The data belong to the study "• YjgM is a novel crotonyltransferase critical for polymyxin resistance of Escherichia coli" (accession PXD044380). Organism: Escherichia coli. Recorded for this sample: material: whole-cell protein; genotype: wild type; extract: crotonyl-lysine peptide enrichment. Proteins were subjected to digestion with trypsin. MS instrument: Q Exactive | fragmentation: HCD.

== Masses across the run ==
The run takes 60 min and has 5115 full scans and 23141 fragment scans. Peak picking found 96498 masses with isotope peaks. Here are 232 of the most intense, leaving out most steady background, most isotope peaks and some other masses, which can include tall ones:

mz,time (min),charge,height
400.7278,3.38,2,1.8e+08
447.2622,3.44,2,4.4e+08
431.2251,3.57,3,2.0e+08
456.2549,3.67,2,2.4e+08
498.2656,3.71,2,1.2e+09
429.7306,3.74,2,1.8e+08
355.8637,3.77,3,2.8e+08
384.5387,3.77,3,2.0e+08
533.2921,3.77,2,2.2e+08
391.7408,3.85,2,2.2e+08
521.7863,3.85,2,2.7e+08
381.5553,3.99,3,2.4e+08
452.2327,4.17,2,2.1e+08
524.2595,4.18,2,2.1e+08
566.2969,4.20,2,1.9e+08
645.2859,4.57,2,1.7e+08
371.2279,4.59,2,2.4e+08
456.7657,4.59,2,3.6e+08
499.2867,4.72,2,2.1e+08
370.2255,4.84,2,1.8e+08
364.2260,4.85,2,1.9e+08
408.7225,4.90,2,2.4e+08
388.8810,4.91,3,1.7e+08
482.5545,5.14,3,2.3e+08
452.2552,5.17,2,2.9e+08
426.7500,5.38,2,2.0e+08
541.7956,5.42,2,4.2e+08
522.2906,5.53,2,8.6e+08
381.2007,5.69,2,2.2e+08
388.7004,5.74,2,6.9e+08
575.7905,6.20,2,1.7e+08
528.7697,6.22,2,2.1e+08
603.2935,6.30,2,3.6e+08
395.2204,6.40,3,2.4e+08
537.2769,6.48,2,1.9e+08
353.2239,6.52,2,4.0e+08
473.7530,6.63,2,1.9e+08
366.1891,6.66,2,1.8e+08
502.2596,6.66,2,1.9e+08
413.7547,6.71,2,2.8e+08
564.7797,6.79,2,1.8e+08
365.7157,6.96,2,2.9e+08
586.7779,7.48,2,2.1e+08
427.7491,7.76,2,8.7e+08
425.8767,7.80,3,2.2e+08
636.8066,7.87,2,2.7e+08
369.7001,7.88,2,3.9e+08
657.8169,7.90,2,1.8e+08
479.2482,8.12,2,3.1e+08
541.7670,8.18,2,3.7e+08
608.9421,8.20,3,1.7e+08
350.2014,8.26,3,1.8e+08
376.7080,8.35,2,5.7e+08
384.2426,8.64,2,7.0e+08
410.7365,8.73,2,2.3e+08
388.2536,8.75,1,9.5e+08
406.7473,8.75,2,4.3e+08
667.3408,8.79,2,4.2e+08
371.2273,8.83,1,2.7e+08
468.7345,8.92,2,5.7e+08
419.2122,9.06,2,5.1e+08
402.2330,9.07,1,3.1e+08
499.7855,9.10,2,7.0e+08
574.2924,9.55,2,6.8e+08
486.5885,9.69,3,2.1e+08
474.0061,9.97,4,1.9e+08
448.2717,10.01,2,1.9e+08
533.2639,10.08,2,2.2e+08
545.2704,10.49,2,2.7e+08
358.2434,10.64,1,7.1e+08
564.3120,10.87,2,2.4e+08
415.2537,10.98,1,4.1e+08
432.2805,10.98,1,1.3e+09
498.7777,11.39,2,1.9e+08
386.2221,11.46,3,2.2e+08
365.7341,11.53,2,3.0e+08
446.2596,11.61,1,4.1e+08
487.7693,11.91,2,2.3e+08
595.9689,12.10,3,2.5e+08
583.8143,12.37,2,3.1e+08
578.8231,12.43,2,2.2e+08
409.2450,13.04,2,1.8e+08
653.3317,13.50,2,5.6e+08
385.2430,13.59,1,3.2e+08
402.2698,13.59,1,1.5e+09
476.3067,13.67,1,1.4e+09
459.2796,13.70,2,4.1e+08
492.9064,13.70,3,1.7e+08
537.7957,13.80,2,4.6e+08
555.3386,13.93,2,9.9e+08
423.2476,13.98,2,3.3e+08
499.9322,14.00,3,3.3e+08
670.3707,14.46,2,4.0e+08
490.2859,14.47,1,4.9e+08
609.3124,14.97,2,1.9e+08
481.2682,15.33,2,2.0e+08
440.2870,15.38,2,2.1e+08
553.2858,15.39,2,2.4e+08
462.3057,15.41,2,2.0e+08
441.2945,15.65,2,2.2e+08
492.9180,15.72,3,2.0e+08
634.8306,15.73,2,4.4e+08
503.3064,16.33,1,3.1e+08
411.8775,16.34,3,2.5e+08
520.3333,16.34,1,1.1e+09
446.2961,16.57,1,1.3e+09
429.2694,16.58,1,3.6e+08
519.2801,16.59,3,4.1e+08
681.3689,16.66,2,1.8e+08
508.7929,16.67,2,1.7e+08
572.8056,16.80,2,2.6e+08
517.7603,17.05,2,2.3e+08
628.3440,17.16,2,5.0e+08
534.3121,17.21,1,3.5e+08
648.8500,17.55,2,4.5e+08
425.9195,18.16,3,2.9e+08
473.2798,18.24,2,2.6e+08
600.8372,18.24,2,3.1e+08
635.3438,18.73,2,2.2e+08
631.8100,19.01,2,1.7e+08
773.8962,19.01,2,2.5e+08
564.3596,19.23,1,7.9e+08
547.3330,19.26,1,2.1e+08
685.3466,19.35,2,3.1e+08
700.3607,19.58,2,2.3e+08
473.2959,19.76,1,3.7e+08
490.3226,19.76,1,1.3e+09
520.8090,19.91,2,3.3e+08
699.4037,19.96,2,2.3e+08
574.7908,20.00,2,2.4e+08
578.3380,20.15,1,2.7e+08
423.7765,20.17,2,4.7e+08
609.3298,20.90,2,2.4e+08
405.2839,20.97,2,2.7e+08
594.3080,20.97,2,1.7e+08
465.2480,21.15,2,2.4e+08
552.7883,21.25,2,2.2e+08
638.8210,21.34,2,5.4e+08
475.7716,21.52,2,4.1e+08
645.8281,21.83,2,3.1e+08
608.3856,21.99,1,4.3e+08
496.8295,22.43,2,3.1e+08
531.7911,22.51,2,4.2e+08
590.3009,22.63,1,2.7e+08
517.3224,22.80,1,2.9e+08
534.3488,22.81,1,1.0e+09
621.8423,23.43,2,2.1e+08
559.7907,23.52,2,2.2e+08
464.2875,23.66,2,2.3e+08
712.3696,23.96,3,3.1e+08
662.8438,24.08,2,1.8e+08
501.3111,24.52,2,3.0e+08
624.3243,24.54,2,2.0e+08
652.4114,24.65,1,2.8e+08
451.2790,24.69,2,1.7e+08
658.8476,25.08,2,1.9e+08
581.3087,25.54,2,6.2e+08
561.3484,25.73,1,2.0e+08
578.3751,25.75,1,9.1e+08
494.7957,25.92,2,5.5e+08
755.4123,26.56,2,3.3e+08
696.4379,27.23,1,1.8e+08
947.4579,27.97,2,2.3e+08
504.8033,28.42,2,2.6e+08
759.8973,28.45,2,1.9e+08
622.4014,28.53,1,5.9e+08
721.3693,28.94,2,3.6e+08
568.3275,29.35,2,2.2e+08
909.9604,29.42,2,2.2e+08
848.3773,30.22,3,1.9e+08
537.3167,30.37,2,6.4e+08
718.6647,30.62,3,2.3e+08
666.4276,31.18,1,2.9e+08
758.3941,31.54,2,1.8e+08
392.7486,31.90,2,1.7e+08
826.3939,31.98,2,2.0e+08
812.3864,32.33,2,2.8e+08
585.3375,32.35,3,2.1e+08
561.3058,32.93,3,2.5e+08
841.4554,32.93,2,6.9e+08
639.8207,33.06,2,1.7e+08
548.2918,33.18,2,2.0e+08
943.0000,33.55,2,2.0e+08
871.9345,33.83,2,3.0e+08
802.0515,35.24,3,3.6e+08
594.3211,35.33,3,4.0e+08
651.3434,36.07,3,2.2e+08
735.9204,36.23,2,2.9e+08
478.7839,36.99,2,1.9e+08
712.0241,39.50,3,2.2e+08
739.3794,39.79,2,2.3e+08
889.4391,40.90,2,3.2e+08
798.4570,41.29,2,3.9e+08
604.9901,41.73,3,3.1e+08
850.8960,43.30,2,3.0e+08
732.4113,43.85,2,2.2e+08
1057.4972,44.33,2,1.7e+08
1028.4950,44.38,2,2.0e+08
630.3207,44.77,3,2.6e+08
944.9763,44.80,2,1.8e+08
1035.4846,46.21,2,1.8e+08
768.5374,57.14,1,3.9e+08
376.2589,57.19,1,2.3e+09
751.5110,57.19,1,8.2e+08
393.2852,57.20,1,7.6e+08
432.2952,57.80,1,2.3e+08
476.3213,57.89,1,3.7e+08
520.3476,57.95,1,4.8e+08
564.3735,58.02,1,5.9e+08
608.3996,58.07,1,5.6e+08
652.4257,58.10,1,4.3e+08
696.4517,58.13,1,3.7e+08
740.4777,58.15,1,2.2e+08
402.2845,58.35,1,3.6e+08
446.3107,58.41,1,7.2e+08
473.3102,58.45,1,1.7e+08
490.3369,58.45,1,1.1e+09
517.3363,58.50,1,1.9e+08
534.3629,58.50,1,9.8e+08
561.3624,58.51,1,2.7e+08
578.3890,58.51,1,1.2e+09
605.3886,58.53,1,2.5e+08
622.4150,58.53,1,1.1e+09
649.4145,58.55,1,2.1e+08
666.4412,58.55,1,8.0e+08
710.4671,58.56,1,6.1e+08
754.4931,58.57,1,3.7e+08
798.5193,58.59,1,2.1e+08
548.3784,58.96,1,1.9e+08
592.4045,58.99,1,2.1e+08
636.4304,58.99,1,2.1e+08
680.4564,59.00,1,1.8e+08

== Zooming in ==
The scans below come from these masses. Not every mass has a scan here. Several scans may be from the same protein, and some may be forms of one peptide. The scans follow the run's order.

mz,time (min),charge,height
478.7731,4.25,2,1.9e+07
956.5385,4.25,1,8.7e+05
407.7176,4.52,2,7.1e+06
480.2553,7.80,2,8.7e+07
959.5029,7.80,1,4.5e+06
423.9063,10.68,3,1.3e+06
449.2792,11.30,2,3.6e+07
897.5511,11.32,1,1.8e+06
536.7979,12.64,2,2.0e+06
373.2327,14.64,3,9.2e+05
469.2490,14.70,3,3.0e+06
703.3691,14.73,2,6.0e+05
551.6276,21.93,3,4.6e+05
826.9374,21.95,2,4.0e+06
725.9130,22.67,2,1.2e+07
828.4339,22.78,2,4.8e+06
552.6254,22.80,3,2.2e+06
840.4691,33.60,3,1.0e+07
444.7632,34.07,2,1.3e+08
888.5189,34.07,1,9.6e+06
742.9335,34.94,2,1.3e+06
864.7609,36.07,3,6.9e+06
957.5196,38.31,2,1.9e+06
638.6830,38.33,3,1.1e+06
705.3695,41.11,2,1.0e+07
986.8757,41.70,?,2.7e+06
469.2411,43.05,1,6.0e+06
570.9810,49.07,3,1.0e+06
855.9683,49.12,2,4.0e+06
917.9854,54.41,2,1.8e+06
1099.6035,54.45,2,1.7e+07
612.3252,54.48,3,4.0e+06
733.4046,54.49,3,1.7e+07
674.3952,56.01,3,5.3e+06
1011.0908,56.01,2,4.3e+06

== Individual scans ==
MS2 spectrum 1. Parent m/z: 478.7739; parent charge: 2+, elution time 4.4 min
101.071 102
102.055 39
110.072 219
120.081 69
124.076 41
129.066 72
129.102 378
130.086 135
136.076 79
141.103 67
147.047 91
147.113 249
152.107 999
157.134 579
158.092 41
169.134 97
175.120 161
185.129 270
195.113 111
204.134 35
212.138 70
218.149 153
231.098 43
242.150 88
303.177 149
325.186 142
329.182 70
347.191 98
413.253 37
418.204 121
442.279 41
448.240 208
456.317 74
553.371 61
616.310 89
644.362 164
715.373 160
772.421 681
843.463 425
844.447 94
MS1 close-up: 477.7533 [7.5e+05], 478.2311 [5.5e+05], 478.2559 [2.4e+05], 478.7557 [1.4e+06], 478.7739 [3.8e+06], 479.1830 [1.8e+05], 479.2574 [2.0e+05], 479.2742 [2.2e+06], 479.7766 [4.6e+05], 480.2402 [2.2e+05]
Peptide call: LAGAK[+68.0262]TEAK
ID confidence: near certain
What each peak is: 772.421 (y7); 157.134 (a2); 843.463 (y8); 129.102 (y1-18); 185.129 (b2); 147.113 (y1); 448.240 (y4); 644.362 (y5); 218.149 (y2); 325.186 (int(GAK[+68.0262])); 130.086 (y1-17); 101.071 (int(AG-28)); 347.191 (y3); 242.150 (b3); 129.066 (int(AG)); 329.182 (y3-18); 231.098 (int(TE)); 102.055 (imm(E))

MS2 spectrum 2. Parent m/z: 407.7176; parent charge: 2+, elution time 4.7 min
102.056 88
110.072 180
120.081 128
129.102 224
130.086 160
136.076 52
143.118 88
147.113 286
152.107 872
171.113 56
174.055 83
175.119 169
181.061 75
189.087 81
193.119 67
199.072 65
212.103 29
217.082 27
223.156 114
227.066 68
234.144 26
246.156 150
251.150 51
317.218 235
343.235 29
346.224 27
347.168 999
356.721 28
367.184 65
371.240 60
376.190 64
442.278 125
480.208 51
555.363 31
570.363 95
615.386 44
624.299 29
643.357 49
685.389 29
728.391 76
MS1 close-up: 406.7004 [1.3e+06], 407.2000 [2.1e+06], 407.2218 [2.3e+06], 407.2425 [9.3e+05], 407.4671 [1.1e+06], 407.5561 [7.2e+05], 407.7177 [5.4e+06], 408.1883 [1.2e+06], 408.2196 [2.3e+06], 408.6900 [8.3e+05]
Peptide call: EDGK[+68.0262]GLK
ID confidence: very likely
What each peak is: 147.113 (y1); 317.218 (y3); 129.102 (y1-18); 130.086 (y1-17); 570.363 (y5); 102.056 (a1); 227.066 (b2-18); 480.208 (b4-18); 685.389 (y6); 217.082 (a2)

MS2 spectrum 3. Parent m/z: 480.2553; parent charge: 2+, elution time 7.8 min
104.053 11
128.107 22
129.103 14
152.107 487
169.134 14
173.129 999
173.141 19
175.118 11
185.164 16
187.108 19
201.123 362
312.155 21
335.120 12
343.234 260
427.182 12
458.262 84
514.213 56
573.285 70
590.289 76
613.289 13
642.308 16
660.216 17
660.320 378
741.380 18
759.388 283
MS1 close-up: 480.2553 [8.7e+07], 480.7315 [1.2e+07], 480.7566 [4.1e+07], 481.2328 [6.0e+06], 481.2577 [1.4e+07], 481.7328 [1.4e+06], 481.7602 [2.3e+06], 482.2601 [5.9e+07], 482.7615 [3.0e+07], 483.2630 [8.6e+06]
Peptide call: SLVSDDK[+68.0262]K
ID confidence: very likely
What each peak is: 173.129 (a2); 660.320 (y5); 201.123 (b2); 759.388 (y6); 343.234 (y2); 458.262 (y3); 573.285 (y4); 514.213 (int(SDDK[+68.0262])); 312.155 (int(DK[+68.0262])); 187.108 (int(VS)); 741.380 (y6-18); 642.308 (y5-18); 129.103 (y1-18); 427.182 (int(DDK[+68.0262]))

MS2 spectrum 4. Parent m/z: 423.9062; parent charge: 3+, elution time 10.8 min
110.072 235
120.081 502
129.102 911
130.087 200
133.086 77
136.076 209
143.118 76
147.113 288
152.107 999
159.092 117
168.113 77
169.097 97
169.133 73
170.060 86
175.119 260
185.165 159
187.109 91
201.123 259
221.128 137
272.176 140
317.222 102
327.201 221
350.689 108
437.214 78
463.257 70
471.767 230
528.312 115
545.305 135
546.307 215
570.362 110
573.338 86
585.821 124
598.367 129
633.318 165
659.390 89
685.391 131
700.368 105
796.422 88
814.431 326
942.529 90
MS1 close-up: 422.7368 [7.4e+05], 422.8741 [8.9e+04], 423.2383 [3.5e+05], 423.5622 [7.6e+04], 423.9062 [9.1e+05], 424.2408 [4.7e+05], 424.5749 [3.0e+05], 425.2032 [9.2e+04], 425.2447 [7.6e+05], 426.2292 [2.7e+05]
Compared with scan 2, this peptide measures about 455.28 Da heavier. Shared peaks include that scan's y1, y3, y5 and y6.
Peptide call: VDLKEDGK[+68.0262]GLK
ID confidence: near certain
What each peak is: 129.102 (y1-18); 814.431 (y7); 147.113 (y1); 471.767 (y8^2+); 130.087 (y1-17); 685.391 (y6); 585.821 (y10^2+); 528.312 (y9^2+); 570.362 (y5); 317.222 (y3); 187.109 (a2); 942.529 (y8); 796.422 (y7-18); 463.257 (y8-17^2+)

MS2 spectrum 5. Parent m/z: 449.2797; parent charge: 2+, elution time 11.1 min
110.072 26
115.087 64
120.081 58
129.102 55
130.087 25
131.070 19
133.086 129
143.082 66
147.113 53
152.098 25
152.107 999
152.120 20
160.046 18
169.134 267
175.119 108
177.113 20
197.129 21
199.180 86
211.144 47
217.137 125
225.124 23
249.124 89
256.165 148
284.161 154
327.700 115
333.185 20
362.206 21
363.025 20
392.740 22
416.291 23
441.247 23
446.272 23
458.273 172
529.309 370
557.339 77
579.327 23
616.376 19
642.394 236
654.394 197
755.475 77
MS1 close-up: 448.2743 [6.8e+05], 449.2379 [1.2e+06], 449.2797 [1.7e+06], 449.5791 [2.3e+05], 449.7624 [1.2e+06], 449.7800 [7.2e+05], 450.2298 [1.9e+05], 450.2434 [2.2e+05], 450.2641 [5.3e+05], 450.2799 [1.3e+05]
Peptide call: AALIAK[+68.0262]SR
ID confidence: near certain
What each peak is: 529.309 (y4); 642.394 (y5); 458.273 (y3); 256.165 (b3); 175.119 (y1); 755.475 (y6); 143.082 (b2); 115.087 (a2); 441.247 (y3-17)

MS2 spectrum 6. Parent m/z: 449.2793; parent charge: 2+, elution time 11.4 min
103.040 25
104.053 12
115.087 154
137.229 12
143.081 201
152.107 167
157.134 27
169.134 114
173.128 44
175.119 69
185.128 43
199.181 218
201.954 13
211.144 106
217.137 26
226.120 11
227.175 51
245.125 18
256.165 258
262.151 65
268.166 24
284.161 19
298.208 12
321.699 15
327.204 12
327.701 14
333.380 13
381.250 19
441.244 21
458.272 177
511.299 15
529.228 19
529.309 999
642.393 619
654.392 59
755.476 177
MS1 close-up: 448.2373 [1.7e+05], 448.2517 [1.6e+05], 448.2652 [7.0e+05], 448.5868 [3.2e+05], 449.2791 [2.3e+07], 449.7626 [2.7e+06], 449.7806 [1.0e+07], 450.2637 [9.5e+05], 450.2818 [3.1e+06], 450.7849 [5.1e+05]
The same precursor as scan 5 and at about the same time. Shared peaks include that scan's b2, b3, y1, y3, y4, y5 and y6.
Peptide call: AALIAK[+68.0262]SR
ID confidence: near certain
What each peak is: 529.309 (y4); 642.393 (y5); 256.165 (b3); 199.181 (int(LI-28)); 143.081 (b2); 755.476 (y6); 458.272 (y3); 115.087 (a2); 175.119 (y1); 262.151 (y2); 227.175 (int(LI)); 185.128 (int(AL)); 157.134 (int(AL-28)); 268.166 (int(AK[+68.0262])); 441.244 (y3-17); 381.250 (int(IAK[+68.0262])); 284.161 (int(K[+68.0262]S)); 245.125 (y2-17); 511.299 (y4-18); 321.699 (y5^2+)

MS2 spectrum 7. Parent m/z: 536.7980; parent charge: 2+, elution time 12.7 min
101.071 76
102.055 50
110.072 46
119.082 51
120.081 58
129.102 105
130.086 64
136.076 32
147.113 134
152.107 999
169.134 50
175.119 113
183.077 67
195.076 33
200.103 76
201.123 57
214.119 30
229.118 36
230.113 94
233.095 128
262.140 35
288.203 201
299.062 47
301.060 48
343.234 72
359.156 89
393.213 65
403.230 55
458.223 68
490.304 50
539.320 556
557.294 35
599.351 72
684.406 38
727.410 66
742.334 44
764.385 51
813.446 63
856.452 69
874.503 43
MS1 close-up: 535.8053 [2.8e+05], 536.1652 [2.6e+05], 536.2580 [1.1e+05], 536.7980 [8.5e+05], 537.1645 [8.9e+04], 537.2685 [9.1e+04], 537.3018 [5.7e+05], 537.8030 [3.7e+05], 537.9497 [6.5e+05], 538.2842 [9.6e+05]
Peptide call: LK[+68.0262]SLVSDDK
ID confidence: toss-up
What each peak is: 147.113 (y1); 129.102 (y1-18); 359.156 (y3-18); 130.086 (y1-17); 262.140 (y2)

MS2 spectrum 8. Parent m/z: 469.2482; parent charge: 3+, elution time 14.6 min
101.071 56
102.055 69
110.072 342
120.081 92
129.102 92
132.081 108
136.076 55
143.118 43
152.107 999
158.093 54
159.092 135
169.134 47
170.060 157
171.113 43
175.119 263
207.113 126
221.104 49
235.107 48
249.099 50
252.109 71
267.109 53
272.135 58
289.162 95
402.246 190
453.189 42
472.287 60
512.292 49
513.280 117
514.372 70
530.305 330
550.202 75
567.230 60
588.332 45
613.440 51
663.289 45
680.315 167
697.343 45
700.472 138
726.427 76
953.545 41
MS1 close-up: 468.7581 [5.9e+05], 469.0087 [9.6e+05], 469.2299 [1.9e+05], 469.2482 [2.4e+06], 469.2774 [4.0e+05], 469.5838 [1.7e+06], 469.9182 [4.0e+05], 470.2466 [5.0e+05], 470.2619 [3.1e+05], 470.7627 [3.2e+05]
Peptide call: WEHNLK[+68.0262]QLNR
ID confidence: near certain
What each peak is: 110.072 (imm(H)); 530.305 (y4); 175.119 (y1); 402.246 (y3); 680.315 (b5); 159.092 (imm(W)); 513.280 (y4-17); 289.162 (y2); 726.427 (y5); 550.202 (b4-17); 252.109 (int(HN)); 102.055 (imm(E)); 567.230 (b4); 272.135 (y2-17); 101.071 (imm(Q)); 158.093 (y1-17); 267.109 (int(EH)); 249.099 (int(EH-18)); 512.292 (y4-18); 663.289 (b5-17); 453.189 (b3); 953.545 (y7)

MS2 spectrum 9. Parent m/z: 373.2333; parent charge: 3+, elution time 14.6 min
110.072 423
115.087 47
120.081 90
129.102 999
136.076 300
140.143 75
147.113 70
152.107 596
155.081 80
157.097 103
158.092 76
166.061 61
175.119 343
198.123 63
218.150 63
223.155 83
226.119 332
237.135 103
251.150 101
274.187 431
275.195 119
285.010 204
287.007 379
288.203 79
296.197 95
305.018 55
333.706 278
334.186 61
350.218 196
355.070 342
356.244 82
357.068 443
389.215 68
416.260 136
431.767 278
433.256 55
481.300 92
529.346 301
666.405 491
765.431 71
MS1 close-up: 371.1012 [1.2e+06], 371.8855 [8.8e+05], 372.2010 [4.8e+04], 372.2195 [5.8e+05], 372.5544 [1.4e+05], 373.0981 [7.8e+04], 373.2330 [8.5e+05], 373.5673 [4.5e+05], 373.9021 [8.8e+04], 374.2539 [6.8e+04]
Peptide call: GVVK[+68.0262]HLQLR
ID confidence: near certain
What each peak is: 129.102 (a2); 666.405 (y5); 110.072 (imm(H)); 175.119 (y1); 529.346 (y4); 333.706 (y5^2+); 431.767 (y6^2+); 416.260 (y3); 157.097 (b2); 251.150 (int(HL)); 296.197 (int(VK[+68.0262])); 481.300 (y7^2+); 223.155 (int(HL-28)); 288.203 (y2); 158.092 (y1-17); 334.186 (int(K[+68.0262]H)); 433.256 (int(VK[+68.0262]H))

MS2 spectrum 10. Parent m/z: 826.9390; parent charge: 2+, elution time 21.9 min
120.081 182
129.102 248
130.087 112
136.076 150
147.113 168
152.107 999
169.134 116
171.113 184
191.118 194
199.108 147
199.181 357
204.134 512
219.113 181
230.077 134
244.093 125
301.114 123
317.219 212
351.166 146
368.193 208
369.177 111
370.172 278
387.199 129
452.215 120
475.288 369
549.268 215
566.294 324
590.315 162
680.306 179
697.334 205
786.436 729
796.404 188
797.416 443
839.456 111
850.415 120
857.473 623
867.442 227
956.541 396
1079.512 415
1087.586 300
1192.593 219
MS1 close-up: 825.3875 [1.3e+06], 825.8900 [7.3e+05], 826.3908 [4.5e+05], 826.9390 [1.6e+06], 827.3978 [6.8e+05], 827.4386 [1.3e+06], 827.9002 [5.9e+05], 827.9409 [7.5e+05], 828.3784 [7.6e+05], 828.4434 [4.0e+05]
Peptide call: PTGNK[+68.0262]MVAPVDGTIGK
ID confidence: very likely
What each peak is: 786.436 (y8); 857.473 (y9); 204.134 (y2); 956.541 (y10); 475.288 (y5); 566.294 (b5); 1087.586 (y11); 370.172 (b4); 129.102 (y1-18); 867.442 (b8); 549.268 (b5-17); 317.219 (y3); 368.193 (int(GNK[+68.0262])); 697.334 (b6); 796.404 (b7); 171.113 (a2); 680.306 (b6-17); 147.113 (y1); 590.315 (y6); 199.108 (b2); 850.415 (b8-17); 130.087 (y1-17); 839.456 (y9-18); 369.177 (int(PVDG))

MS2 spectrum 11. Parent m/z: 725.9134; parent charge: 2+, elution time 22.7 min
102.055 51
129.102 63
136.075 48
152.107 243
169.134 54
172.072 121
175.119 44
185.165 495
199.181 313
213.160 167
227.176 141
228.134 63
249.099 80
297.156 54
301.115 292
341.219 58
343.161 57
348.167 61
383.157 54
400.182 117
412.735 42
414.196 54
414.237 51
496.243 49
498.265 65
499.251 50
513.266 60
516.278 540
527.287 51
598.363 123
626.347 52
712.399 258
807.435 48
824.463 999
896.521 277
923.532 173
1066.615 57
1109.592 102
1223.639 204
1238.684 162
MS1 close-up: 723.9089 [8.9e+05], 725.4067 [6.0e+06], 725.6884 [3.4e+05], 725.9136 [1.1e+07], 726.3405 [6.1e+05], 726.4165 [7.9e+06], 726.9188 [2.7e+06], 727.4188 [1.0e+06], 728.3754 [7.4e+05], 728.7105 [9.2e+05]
Peptide call: IVGDGIAIK[+68.0262]PTGNK
ID confidence: very likely
What each peak is: 516.278 (y5); 185.165 (a2); 896.521 (y8); 712.399 (y6); 213.160 (b2); 1238.684 (y12); 498.265 (y5-18); 129.102 (y1-18); 343.161 (int(GDGI)); 626.347 (b7); 499.251 (y5-17)

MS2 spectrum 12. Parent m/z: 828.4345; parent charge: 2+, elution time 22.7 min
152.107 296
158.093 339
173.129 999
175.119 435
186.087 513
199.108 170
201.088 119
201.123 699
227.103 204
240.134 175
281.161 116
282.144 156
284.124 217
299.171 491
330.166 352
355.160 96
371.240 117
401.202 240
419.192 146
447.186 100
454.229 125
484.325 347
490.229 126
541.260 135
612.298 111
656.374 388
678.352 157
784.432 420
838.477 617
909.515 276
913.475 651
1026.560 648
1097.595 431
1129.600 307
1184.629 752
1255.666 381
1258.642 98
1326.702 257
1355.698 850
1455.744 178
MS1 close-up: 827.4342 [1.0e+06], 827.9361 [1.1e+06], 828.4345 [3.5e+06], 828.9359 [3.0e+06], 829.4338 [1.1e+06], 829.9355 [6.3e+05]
Peptide call: TVEAASALEQGDLK[+68.0262]R
ID confidence: near certain
What each peak is: 173.129 (a2); 1184.629 (y10); 201.123 (b2); 913.475 (y7); 1026.560 (y8); 186.087 (int(QG)); 175.119 (y1); 1097.595 (y9); 784.432 (y6); 656.374 (y5); 1255.666 (y11); 330.166 (b3); 484.325 (y3); 158.093 (y1-17); 1326.702 (y12); 401.202 (b4); 1455.744 (y13); 541.260 (b6-18); 454.229 (b5-18); 201.088 (int(EA)); 371.240 (y2); 612.298 (b7-18)

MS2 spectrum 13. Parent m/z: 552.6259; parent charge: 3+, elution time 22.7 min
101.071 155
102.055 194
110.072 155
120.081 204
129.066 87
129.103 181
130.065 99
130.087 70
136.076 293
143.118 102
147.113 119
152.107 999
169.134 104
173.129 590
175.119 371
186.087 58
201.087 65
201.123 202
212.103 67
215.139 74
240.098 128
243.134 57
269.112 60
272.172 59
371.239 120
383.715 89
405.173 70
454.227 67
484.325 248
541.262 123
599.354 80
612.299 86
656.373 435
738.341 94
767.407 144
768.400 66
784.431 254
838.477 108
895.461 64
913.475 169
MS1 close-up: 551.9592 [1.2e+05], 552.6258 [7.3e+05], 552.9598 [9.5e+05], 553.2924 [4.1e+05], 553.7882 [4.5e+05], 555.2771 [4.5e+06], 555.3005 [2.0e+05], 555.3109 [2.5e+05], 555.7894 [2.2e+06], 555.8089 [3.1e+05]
Same neutral mass as scan 12, at another charge and at about the same time. The peaks in common include that scan's b2, y1, y2, y3, y5, y6 and y7.
Peptide call: TVEAASALEQGDLK[+68.0262]R
ID confidence: near certain
What each peak is: 173.129 (a2); 656.373 (y5); 175.119 (y1); 784.431 (y6); 484.325 (y3); 201.123 (b2); 102.055 (imm(E)); 913.475 (y7); 101.071 (imm(Q)); 767.407 (y6-17); 541.262 (b6-18); 371.239 (y2); 383.715 (y6-18^2+); 612.299 (b7-18); 599.354 (y4); 215.139 (int(LE-28)); 454.227 (b5-18); 201.087 (int(EA)); 895.461 (y7-18); 186.087 (int(QG)); 243.134 (int(LE))

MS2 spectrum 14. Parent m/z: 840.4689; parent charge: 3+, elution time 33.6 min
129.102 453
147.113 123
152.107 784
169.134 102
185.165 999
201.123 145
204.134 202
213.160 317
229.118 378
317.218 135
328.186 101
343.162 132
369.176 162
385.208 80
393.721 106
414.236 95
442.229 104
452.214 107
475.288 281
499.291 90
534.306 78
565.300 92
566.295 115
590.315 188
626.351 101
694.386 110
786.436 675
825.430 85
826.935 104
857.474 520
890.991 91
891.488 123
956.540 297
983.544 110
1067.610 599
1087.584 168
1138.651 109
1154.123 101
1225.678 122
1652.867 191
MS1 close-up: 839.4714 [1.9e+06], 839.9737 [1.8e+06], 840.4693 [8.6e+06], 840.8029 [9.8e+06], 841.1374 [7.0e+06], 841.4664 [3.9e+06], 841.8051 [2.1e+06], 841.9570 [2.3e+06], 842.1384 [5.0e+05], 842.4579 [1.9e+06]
Relative to scan 10, the neutral mass is about 866.52 Da heavier. The peaks in common include scan 10's y2, y3, y5, y6, y8, y9, y10 and y11.
Peptide call: IVGDGIAIKPTGNK[+68.0262]MVAPVDGTIGK
ID confidence: near certain
What each peak is: 185.165 (a2); 786.436 (y8); 857.474 (y9); 129.102 (y1-18); 213.160 (b2); 956.540 (y10); 475.288 (y5); 204.134 (y2); 1652.867 (y16); 590.315 (y6); 1087.584 (y11); 369.176 (int(PVDG)); 201.123 (y4-17^2+); 317.218 (y3); 343.162 (int(GDGI)); 147.113 (y1); 891.488 (y17^2+ isotope); 566.295 (int(PTGNK[+68.0262])); 393.721 (y8^2+); 826.935 (y16^2+); 442.229 (b5); 1154.123 (y23^2+); 626.351 (b7); 414.236 (a5); 890.991 (y17^2+); 385.208 (b4)

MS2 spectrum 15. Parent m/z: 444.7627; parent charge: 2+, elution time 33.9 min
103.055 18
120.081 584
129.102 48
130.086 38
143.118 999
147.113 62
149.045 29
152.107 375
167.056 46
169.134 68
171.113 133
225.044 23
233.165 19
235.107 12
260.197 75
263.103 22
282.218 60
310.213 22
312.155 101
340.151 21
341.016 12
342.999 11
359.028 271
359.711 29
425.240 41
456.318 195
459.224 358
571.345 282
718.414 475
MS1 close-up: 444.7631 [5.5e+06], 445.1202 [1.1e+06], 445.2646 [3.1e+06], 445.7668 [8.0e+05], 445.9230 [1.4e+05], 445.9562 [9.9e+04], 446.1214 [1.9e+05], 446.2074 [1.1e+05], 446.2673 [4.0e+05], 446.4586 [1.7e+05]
Peptide call: GLFDK[+68.0262]LK
ID confidence: near certain
What each peak is: 143.118 (a2); 120.081 (imm(F)); 718.414 (y5); 459.224 (int(FDK[+68.0262])); 571.345 (y4); 456.318 (y3); 171.113 (b2); 312.155 (int(DK[+68.0262])); 260.197 (y2); 147.113 (y1); 282.218 (int(K[+68.0262]L-28)); 129.102 (y1-18); 425.240 (int(DK[+68.0262]L)); 130.086 (y1-17); 359.711 (y5^2+); 263.103 (int(FD)); 310.213 (int(K[+68.0262]L)); 235.107 (int(FD-28))

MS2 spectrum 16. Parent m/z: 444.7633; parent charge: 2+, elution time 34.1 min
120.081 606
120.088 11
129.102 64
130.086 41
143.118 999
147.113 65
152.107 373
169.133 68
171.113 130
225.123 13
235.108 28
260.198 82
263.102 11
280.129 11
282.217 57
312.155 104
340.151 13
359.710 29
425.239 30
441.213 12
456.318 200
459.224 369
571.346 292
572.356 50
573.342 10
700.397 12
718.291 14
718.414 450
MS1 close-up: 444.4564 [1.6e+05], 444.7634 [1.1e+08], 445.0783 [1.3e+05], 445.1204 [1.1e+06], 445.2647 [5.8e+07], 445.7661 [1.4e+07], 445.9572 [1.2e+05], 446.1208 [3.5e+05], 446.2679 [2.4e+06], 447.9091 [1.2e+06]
Same precursor as scan 15 and at about the same time. Shared peaks include scan 15's b2, y1, y2, y3, y4, y5 and y5^2+.
Peptide call: GLFDK[+68.0262]LK
ID confidence: near certain
What each peak is: 143.118 (a2); 120.081 (imm(F)); 718.414 (y5); 459.224 (int(FDK[+68.0262])); 571.346 (y4); 456.318 (y3); 171.113 (b2); 312.155 (int(DK[+68.0262])); 260.198 (y2); 147.113 (y1); 129.102 (y1-18); 130.086 (y1-17); 425.239 (int(DK[+68.0262]L)); 359.710 (y5^2+); 235.108 (int(FD-28)); 263.102 (int(FD))

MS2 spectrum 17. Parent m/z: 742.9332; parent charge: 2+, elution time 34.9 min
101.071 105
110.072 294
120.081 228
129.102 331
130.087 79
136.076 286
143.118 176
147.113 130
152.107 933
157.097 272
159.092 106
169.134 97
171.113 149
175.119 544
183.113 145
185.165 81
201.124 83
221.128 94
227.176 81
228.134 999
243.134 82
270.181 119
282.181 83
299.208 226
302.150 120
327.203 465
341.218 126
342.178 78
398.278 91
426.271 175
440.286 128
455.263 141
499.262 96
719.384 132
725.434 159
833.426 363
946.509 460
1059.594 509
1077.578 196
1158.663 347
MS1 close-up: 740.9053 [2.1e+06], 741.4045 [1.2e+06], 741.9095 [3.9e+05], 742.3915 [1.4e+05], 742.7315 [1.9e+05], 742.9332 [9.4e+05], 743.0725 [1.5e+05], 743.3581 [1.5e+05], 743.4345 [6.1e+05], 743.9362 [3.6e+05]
Peptide call: GVAVVIINSNFK[+68.0262]R
ID confidence: near certain
What each peak is: 228.134 (b3); 175.119 (y1); 1059.594 (y8); 327.203 (b4); 946.509 (y7); 833.426 (y6); 1158.663 (y9); 129.102 (a2); 157.097 (b2); 120.081 (imm(F)); 299.208 (a4); 143.118 (int(VA-28)); 426.271 (b5); 171.113 (int(VA)); 719.384 (y5); 440.286 (int(VIIN)); 341.218 (int(IIN)); 270.181 (int(VAV)); 398.278 (a5); 227.176 (int(II))

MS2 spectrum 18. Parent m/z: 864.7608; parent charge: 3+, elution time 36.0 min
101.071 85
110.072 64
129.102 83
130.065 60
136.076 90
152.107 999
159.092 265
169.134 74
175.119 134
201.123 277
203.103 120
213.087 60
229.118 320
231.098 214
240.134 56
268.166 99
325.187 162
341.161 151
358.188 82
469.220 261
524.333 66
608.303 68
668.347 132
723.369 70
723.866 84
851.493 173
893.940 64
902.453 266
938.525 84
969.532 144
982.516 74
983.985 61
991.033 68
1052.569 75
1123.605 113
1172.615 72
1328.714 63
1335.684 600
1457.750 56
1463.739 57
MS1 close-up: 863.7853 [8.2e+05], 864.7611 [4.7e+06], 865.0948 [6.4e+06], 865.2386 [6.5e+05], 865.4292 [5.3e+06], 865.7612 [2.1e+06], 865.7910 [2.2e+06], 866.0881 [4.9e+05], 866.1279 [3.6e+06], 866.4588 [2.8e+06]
Peptide call: TEAK[+68.0262]GAYPGWQPDANSPVMHLVR
ID confidence: near certain
What each peak is: 1335.684 (y12); 902.453 (y16^2+); 159.092 (imm(W)); 469.220 (int(PGWQ)); 231.098 (b2); 851.493 (y7); 325.187 (int(AK[+68.0262]G)); 341.161 (int(PGW)); 175.119 (y1); 668.347 (y12^2+); 203.103 (a2); 1123.605 (y10); 268.166 (int(AK[+68.0262])); 136.076 (imm(Y)); 101.071 (imm(Q)); 938.525 (y8); 723.866 (y13-17^2+); 1052.569 (y9); 723.369 (y13-18^2+); 608.303 (b6-18); 524.333 (y4); 110.072 (imm(H)); 893.940 (y16-17^2+); 983.985 (y17^2+); 213.087 (b2-18); 1463.739 (y13)

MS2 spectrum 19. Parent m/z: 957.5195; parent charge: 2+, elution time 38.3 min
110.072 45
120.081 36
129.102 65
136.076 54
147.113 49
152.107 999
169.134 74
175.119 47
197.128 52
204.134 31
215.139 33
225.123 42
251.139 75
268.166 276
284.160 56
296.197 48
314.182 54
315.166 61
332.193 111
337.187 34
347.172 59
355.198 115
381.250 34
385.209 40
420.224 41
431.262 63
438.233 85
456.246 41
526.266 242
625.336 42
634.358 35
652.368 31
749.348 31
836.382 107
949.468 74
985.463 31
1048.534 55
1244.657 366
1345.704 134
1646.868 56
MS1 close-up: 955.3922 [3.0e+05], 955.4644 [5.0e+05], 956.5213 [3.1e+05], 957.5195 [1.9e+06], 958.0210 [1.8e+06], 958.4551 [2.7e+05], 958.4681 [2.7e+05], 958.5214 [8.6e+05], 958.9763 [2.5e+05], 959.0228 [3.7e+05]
Peptide call: AK[+68.0262]STLTPVVISNMDEIK
ID confidence: near certain
What each peak is: 1244.657 (y11); 268.166 (b2); 1345.704 (y12); 355.198 (b3); 836.382 (y7); 438.233 (b4-18); 251.139 (b2-17); 949.468 (y8); 129.102 (y1-18); 315.166 (int(ISN)); 1646.868 (y15); 1048.534 (y9); 147.113 (y1); 296.197 (int(PVV)); 456.246 (b4); 385.209 (int(K[+68.0262]ST)); 337.187 (b3-18); 749.348 (y6); 652.368 (b6-18)

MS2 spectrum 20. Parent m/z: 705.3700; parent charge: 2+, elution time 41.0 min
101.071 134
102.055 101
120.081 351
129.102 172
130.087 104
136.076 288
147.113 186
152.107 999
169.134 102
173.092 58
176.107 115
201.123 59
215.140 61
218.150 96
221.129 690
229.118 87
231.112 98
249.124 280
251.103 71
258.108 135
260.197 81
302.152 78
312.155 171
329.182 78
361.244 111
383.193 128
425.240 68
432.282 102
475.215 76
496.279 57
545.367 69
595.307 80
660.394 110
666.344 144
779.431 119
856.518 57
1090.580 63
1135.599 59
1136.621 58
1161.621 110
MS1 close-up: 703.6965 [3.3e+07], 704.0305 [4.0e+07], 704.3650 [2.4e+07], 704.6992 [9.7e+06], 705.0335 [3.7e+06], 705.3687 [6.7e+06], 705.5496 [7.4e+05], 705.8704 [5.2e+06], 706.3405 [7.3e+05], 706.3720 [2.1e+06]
Peptide call: TFADK[+68.0262]LATFEAK
ID confidence: near certain
What each peak is: 221.129 (a2); 120.081 (imm(F)); 249.124 (b2); 147.113 (y1); 129.102 (y1-18); 312.155 (int(DK[+68.0262])); 666.344 (y6); 383.193 (int(ADK[+68.0262])); 779.431 (y7); 1161.621 (y10); 130.087 (y1-17); 102.055 (imm(E)); 231.112 (b2-18); 218.150 (y2); 595.307 (y5); 302.152 (b3-18); 329.182 (y3-18); 425.240 (int(DK[+68.0262]L)); 1090.580 (y9); 201.123 (y2-17); 173.092 (int(AT)); 496.279 (int(ADK[+68.0262]L))

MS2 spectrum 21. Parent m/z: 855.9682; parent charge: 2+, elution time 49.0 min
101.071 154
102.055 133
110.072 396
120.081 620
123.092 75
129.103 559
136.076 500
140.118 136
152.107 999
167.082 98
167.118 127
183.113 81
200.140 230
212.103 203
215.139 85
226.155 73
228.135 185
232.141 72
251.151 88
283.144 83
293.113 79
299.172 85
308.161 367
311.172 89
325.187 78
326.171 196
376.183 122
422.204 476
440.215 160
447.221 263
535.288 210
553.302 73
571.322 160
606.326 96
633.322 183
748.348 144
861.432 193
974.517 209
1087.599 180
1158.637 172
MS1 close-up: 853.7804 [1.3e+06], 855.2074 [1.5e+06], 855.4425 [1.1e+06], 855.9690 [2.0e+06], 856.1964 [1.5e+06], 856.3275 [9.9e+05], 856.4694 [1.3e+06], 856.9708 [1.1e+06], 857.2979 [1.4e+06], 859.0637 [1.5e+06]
Peptide call: EK[+68.0262]NLALLLDSVANDK
ID confidence: near certain
What each peak is: 129.103 (y1-18); 422.204 (b3-18); 308.161 (b2-18); 447.221 (y4); 535.288 (b4-18); 974.517 (y9); 326.171 (b2); 861.432 (y8); 633.322 (y6); 1087.599 (y10); 1158.637 (y11); 440.215 (b3); 748.348 (y7); 102.055 (a1); 376.183 (y3); 606.326 (b5-18); 299.172 (int(NLA)); 553.302 (b4)

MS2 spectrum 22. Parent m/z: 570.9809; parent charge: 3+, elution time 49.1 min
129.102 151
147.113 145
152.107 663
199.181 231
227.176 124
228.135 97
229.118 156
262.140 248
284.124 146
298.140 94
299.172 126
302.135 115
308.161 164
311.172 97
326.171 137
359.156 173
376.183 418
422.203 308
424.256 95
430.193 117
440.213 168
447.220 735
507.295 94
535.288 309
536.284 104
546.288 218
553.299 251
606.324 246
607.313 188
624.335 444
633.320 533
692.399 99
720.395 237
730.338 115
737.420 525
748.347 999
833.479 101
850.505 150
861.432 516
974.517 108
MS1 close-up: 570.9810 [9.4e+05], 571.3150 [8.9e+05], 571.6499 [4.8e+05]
Same neutral mass as scan 21, in a different charge state and at about the same time. Shared peaks include that scan's b3, b4, y3, y4, y6, y7, y8 and y9.
Peptide call: EK[+68.0262]NLALLLDSVANDK
ID confidence: near certain
What each peak is: 748.347 (y7); 447.220 (y4); 633.320 (y6); 737.420 (b6); 861.432 (y8); 624.335 (b5); 376.183 (y3); 535.288 (b4-18); 422.203 (b3-18); 553.299 (b4); 262.140 (y2); 606.324 (b5-18); 720.395 (b6-17); 199.181 (int(LL-28)); 546.288 (y5); 607.313 (b5-17); 359.156 (y3-17); 440.213 (b3); 308.161 (b2-18); 229.118 (int(LD)); 129.102 (y1-18); 850.505 (b7); 284.124 (int(DSV-18)); 147.113 (y1); 326.171 (b2); 299.172 (int(NLA)); 227.176 (int(LL)); 430.193 (y4-17); 730.338 (y7-18); 302.135 (int(DSV)); 974.517 (y9); 833.479 (b7-17); 228.135 (int(NL)); 311.172 (int(K[+68.0262]N)); 424.256 (int(K[+68.0262]NL))

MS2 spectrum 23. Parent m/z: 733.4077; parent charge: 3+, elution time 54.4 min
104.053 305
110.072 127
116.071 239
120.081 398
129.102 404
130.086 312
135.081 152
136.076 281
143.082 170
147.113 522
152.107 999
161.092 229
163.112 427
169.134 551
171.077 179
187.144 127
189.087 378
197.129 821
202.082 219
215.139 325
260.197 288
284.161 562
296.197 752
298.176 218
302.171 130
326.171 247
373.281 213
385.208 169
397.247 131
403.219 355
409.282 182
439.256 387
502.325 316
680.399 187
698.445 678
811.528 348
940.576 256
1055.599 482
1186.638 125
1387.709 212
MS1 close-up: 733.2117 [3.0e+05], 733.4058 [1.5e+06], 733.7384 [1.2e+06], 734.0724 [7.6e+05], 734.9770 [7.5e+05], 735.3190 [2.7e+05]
Peptide call: STLTPVVISNMDEIK[+68.0262]ELIK
ID confidence: near certain
What each peak is: 197.129 (int(PV)); 296.197 (int(PVV)); 698.445 (y5); 284.161 (b3-18); 169.134 (int(PV-28)); 147.113 (y1); 1055.599 (y8); 129.102 (y1-18); 439.256 (int(EIK[+68.0262])); 189.087 (b2); 403.219 (b4); 811.528 (y6); 215.139 (int(TL)); 502.325 (y4); 130.086 (y1-17); 104.053 (imm(M)); 260.197 (y2); 940.576 (y7); 326.171 (int(K[+68.0262]E)); 161.092 (a2); 202.082 (int(SN)); 298.176 (int(TPV)); 373.281 (y3); 1387.709 (y11); 680.399 (b7-18); 409.282 (int(PVVI)); 171.077 (b2-18); 385.208 (b4-18); 397.247 (int(TPVV)); 302.171 (b3); 187.144 (y3^2+); 1186.638 (y9)

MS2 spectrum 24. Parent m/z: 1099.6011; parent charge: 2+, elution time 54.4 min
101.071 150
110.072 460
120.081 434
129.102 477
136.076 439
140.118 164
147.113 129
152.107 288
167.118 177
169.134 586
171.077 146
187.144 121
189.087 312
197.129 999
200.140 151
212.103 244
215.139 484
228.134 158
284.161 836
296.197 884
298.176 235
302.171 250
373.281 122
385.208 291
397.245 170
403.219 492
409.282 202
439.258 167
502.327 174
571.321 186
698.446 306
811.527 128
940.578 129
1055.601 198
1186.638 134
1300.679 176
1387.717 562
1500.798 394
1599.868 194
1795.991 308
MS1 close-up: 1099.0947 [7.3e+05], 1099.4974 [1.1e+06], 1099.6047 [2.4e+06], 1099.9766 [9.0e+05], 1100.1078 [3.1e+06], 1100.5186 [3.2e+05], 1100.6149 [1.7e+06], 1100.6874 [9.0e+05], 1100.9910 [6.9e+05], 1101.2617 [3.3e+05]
Same neutral mass as scan 23, at another charge and at about the same time. Recurring here: scan 23's y3, y4, y5, y6, y7, y8, y9 and y11.
Peptide call: STLTPVVISNMDEIK[+68.0262]ELIK
ID confidence: near certain
What each peak is: 197.129 (int(PV)); 296.197 (int(PVV)); 284.161 (b3-18); 169.134 (int(PV-28)); 1387.717 (y11); 403.219 (b4); 215.139 (int(TL)); 129.102 (y1-18); 1500.798 (y12); 189.087 (b2); 1795.991 (y15); 698.446 (y5); 385.208 (b4-18); 302.171 (b3); 298.176 (int(TPV)); 409.282 (int(PVVI)); 1055.601 (y8); 1599.868 (y13); 1300.679 (y10); 502.327 (y4); 397.245 (int(TPVV)); 439.258 (int(EIK[+68.0262])); 171.077 (b2-18); 1186.638 (y9); 940.578 (y7); 147.113 (y1); 811.527 (y6); 373.281 (y3); 187.144 (int(TL-28))

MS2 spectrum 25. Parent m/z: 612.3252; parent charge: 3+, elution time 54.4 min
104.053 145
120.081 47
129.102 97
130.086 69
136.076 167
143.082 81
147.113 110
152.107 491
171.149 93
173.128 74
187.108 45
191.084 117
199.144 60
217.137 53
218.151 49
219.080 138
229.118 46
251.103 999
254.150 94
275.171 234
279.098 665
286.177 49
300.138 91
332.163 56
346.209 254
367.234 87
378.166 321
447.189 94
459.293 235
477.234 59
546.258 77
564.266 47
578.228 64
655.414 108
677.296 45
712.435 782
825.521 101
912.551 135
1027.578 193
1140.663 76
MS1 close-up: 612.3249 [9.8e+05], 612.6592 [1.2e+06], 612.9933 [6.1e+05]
Peptide call: DYVVSMLDSLGK[+68.0262]LAGAK
ID confidence: near certain
What each peak is: 251.103 (a2); 712.435 (y7); 279.098 (b2); 378.166 (b3); 346.209 (y4); 459.293 (y5); 275.171 (y3); 1027.578 (y10); 136.076 (imm(Y)); 104.053 (imm(M)); 219.080 (int(SM)); 912.551 (y9); 191.084 (int(SM-28)); 147.113 (y1); 655.414 (y6); 825.521 (y8); 129.102 (y1-18); 447.189 (int(SMLD)); 254.150 (int(GK[+68.0262])); 171.149 (int(VV-28)); 367.234 (int(LGK[+68.0262])); 546.258 (b5-18); 1140.663 (y11); 130.086 (y1-17); 199.144 (int(VV)); 477.234 (b4); 332.163 (int(SML)); 286.177 (int(VVS)); 218.151 (y2); 564.266 (b5); 229.118 (int(LD)); 187.108 (int(VS)); 677.296 (b6-18)

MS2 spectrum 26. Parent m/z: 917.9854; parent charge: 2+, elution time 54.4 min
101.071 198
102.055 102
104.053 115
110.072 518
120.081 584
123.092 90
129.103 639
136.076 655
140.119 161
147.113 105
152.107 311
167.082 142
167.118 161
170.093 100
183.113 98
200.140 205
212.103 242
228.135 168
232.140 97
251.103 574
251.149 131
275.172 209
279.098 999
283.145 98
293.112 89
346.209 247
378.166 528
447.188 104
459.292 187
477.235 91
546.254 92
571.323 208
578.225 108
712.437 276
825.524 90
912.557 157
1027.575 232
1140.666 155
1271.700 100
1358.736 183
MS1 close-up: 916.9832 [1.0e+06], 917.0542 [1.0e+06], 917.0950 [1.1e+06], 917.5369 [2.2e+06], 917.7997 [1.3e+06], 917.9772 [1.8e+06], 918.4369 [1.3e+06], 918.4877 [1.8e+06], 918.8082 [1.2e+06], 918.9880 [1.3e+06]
Same neutral mass as scan 25, in a different charge state and at about the same time. Shared peaks include that scan's y3, y4, y5, y7, y8, y9, y10 and y11.
Peptide call: DYVVSMLDSLGK[+68.0262]LAGAK
ID confidence: near certain
What each peak is: 279.098 (b2); 136.076 (imm(Y)); 129.103 (y1-18); 251.103 (a2); 378.166 (b3); 712.437 (y7); 346.209 (y4); 1027.575 (y10); 275.172 (y3); 200.140 (y2-18); 459.292 (y5); 1358.736 (y13); 912.557 (y9); 1140.666 (y11); 104.053 (imm(M)); 147.113 (y1); 447.188 (int(SMLD)); 1271.700 (y12); 546.254 (b5-18); 477.235 (b4); 825.524 (y8)

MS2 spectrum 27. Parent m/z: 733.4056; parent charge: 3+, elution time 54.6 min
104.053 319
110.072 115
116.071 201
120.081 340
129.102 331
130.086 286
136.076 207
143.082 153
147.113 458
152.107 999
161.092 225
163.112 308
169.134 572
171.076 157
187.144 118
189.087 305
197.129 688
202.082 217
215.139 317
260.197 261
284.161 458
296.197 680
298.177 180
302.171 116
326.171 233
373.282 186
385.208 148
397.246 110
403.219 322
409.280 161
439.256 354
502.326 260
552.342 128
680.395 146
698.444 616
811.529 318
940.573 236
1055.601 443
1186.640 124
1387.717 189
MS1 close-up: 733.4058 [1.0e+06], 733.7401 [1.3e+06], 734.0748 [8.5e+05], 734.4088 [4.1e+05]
Same precursor as scan 23 and at about the same time. Recurring here: that scan's y3^2+, y4, y5, y6, y7, y8, y9 and y11.
Peptide call: STLTPVVISNMDEIK[+68.0262]ELIK
ID confidence: near certain
What each peak is: 197.129 (int(PV)); 296.197 (int(PVV)); 698.444 (y5); 169.134 (int(PV-28)); 284.161 (b3-18); 147.113 (y1); 1055.601 (y8); 439.256 (int(EIK[+68.0262])); 129.102 (y1-18); 403.219 (b4); 104.053 (imm(M)); 811.529 (y6); 215.139 (int(TL)); 189.087 (b2); 130.086 (y1-17); 260.197 (y2); 502.326 (y4); 940.573 (y7); 326.171 (int(K[+68.0262]E)); 161.092 (a2); 202.082 (int(SN)); 1387.717 (y11); 373.282 (y3); 298.177 (int(TPV)); 409.280 (int(PVVI)); 171.076 (b2-18); 385.208 (b4-18); 680.395 (b7-18); 552.342 (int(IK[+68.0262]EL)); 1186.640 (y9); 187.144 (y3^2+); 302.171 (b3); 397.246 (int(TPVV))

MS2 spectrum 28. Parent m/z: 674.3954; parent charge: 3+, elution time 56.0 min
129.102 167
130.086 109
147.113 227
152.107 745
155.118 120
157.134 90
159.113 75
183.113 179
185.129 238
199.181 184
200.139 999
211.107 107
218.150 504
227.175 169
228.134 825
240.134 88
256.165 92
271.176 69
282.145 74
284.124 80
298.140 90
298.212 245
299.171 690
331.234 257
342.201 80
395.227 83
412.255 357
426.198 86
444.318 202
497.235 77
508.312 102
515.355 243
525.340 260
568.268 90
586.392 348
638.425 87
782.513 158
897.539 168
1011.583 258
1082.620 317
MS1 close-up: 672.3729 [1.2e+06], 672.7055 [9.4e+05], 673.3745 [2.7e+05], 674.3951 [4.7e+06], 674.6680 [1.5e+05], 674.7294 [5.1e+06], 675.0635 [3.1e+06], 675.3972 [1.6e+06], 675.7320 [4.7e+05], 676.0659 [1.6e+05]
Peptide call: NLALLLDSVANDK[+68.0262]AALIAK
ID confidence: near certain
What each peak is: 200.139 (a2); 228.134 (b2); 299.171 (b3); 218.150 (y2); 412.255 (b4); 586.392 (y6); 1082.620 (y10); 525.340 (b5); 1011.583 (y9); 331.234 (y3); 298.212 (int(LAL)); 515.355 (y5); 185.129 (int(LA)); 147.113 (y1); 444.318 (y4); 199.181 (int(LL-28)); 227.175 (int(LL)); 897.539 (y8); 129.102 (y1-18); 782.513 (y7); 130.086 (y1-17); 211.107 (b2-17); 508.312 (b5-17); 256.165 (int(AAL)); 157.134 (int(LA-28)); 638.425 (b6); 426.198 (int(NDK[+68.0262])); 395.227 (b4-17); 342.201 (int(LLD)); 497.235 (int(ANDK[+68.0262])); 282.145 (b3-17); 271.176 (a3)

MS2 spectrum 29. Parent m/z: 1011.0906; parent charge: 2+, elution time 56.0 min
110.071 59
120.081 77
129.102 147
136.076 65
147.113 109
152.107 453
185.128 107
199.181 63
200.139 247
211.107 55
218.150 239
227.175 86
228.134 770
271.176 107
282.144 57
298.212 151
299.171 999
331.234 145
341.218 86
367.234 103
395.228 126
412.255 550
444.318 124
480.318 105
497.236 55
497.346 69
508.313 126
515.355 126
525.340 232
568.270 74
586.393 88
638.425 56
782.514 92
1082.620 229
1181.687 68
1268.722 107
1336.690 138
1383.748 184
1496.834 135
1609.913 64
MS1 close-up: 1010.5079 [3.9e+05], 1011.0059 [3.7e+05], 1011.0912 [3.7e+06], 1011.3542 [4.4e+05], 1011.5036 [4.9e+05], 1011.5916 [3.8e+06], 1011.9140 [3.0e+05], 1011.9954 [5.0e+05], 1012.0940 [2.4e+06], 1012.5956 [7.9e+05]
Same neutral mass as scan 28, in a different charge state and at about the same time. Shared peaks include that scan's y1, y2, y3, y4, y5, y6, y7 and y10.
Peptide call: NLALLLDSVANDK[+68.0262]AALIAK
ID confidence: near certain
What each peak is: 299.171 (b3); 228.134 (b2); 412.255 (b4); 200.139 (a2); 218.150 (y2); 525.340 (b5); 1082.620 (y10); 1383.748 (y13); 298.212 (int(LAL)); 129.102 (y1-18); 331.234 (y3); 1496.834 (y14); 395.228 (b4-17); 508.313 (b5-17); 515.355 (y5); 444.318 (y4); 147.113 (y1); 1268.722 (y12); 185.128 (int(LA)); 271.176 (a3); 782.514 (y7); 586.393 (y6); 227.175 (int(LL)); 497.346 (a5); 1181.687 (y11); 1609.913 (y15); 199.181 (int(LL-28)); 282.144 (b3-17); 638.425 (b6); 497.236 (int(ANDK[+68.0262])); 211.107 (b2-17)

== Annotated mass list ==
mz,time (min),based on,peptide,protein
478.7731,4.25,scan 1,LAGAK[+68.0262]TEAK,pepD
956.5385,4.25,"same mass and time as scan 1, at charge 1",LAGAK[+68.0262]TEAK,pepD
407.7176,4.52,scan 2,EDGK[+68.0262]GLK,yfeX
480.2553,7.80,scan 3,SLVSDDK[+68.0262]K,crr
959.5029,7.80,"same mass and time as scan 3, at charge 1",SLVSDDK[+68.0262]K,crr
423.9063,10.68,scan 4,VDLKEDGK[+68.0262]GLK,yfeX
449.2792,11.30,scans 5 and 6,AALIAK[+68.0262]SR,pepD
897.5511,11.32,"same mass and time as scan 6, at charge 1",AALIAK[+68.0262]SR,pepD
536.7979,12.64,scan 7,LK[+68.0262]SLVSDDK (only a guess),"crr, if the peptide is right"
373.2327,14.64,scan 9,GVVK[+68.0262]HLQLR,galK
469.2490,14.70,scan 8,WEHNLK[+68.0262]QLNR,yfeX
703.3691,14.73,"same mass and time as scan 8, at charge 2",WEHNLK[+68.0262]QLNR,yfeX
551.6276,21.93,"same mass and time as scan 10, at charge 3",PTGNK[+68.0262]MVAPVDGTIGK,crr
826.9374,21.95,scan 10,PTGNK[+68.0262]MVAPVDGTIGK,crr
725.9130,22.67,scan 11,IVGDGIAIK[+68.0262]PTGNK,crr
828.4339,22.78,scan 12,TVEAASALEQGDLK[+68.0262]R,galK
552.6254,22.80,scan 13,TVEAASALEQGDLK[+68.0262]R,galK
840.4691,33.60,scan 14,IVGDGIAIKPTGNK[+68.0262]MVAPVDGTIGK,crr
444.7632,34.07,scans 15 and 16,GLFDK[+68.0262]LK,crr
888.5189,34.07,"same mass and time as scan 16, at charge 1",GLFDK[+68.0262]LK,crr
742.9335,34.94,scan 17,GVAVVIINSNFK[+68.0262]R,galK
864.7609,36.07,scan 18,TEAK[+68.0262]GAYPGWQPDANSPVMHLVR,pepD
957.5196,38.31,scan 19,AK[+68.0262]STLTPVVISNMDEIK,crr
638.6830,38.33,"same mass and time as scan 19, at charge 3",AK[+68.0262]STLTPVVISNMDEIK,crr
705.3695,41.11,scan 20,TFADK[+68.0262]LATFEAK,yfeX
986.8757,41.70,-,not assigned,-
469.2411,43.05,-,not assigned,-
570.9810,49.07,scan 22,EK[+68.0262]NLALLLDSVANDK,pepD
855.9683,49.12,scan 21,EK[+68.0262]NLALLLDSVANDK,pepD
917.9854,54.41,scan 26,DYVVSMLDSLGK[+68.0262]LAGAK,pepD
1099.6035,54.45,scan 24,STLTPVVISNMDEIK[+68.0262]ELIK,crr
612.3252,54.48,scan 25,DYVVSMLDSLGK[+68.0262]LAGAK,pepD
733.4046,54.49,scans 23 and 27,STLTPVVISNMDEIK[+68.0262]ELIK,crr
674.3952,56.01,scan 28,NLALLLDSVANDK[+68.0262]AALIAK,pepD
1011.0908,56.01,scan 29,NLALLLDSVANDK[+68.0262]AALIAK,pepD

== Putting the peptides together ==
- Scans 1, 5, 6, 18, 21, 22, 25, 26, 28 and 29: 6 peptides of Cytosol non-specific dipeptidase (pepD, P15288). These scans cover residues 295-317 and 373-412 of its 485 residues.
- Scans 2, 4, 8 and 20: 4 peptides of Dye-decolorizing peroxidase YfeX (yfeX, Q8XBI9). These scans cover residues 36-47, 176-185 and 219-229 of its 299 residues.
- Scans 3, 10, 11, 14, 15, 16, 19, 23, 24 and 27: 7 peptides of PTS system glucose-specific EIIA component (crr, P69783). These scans cover residues 2-16, 46-70 and 132-152 of its 169 residues. Scan 7 may belong here too.
- Scans 9, 12, 13 and 17: 3 peptides of Galactokinase (galK, P0A6T4). These scans cover residues 98-106, 204-216 and 275-289 of its 382 residues.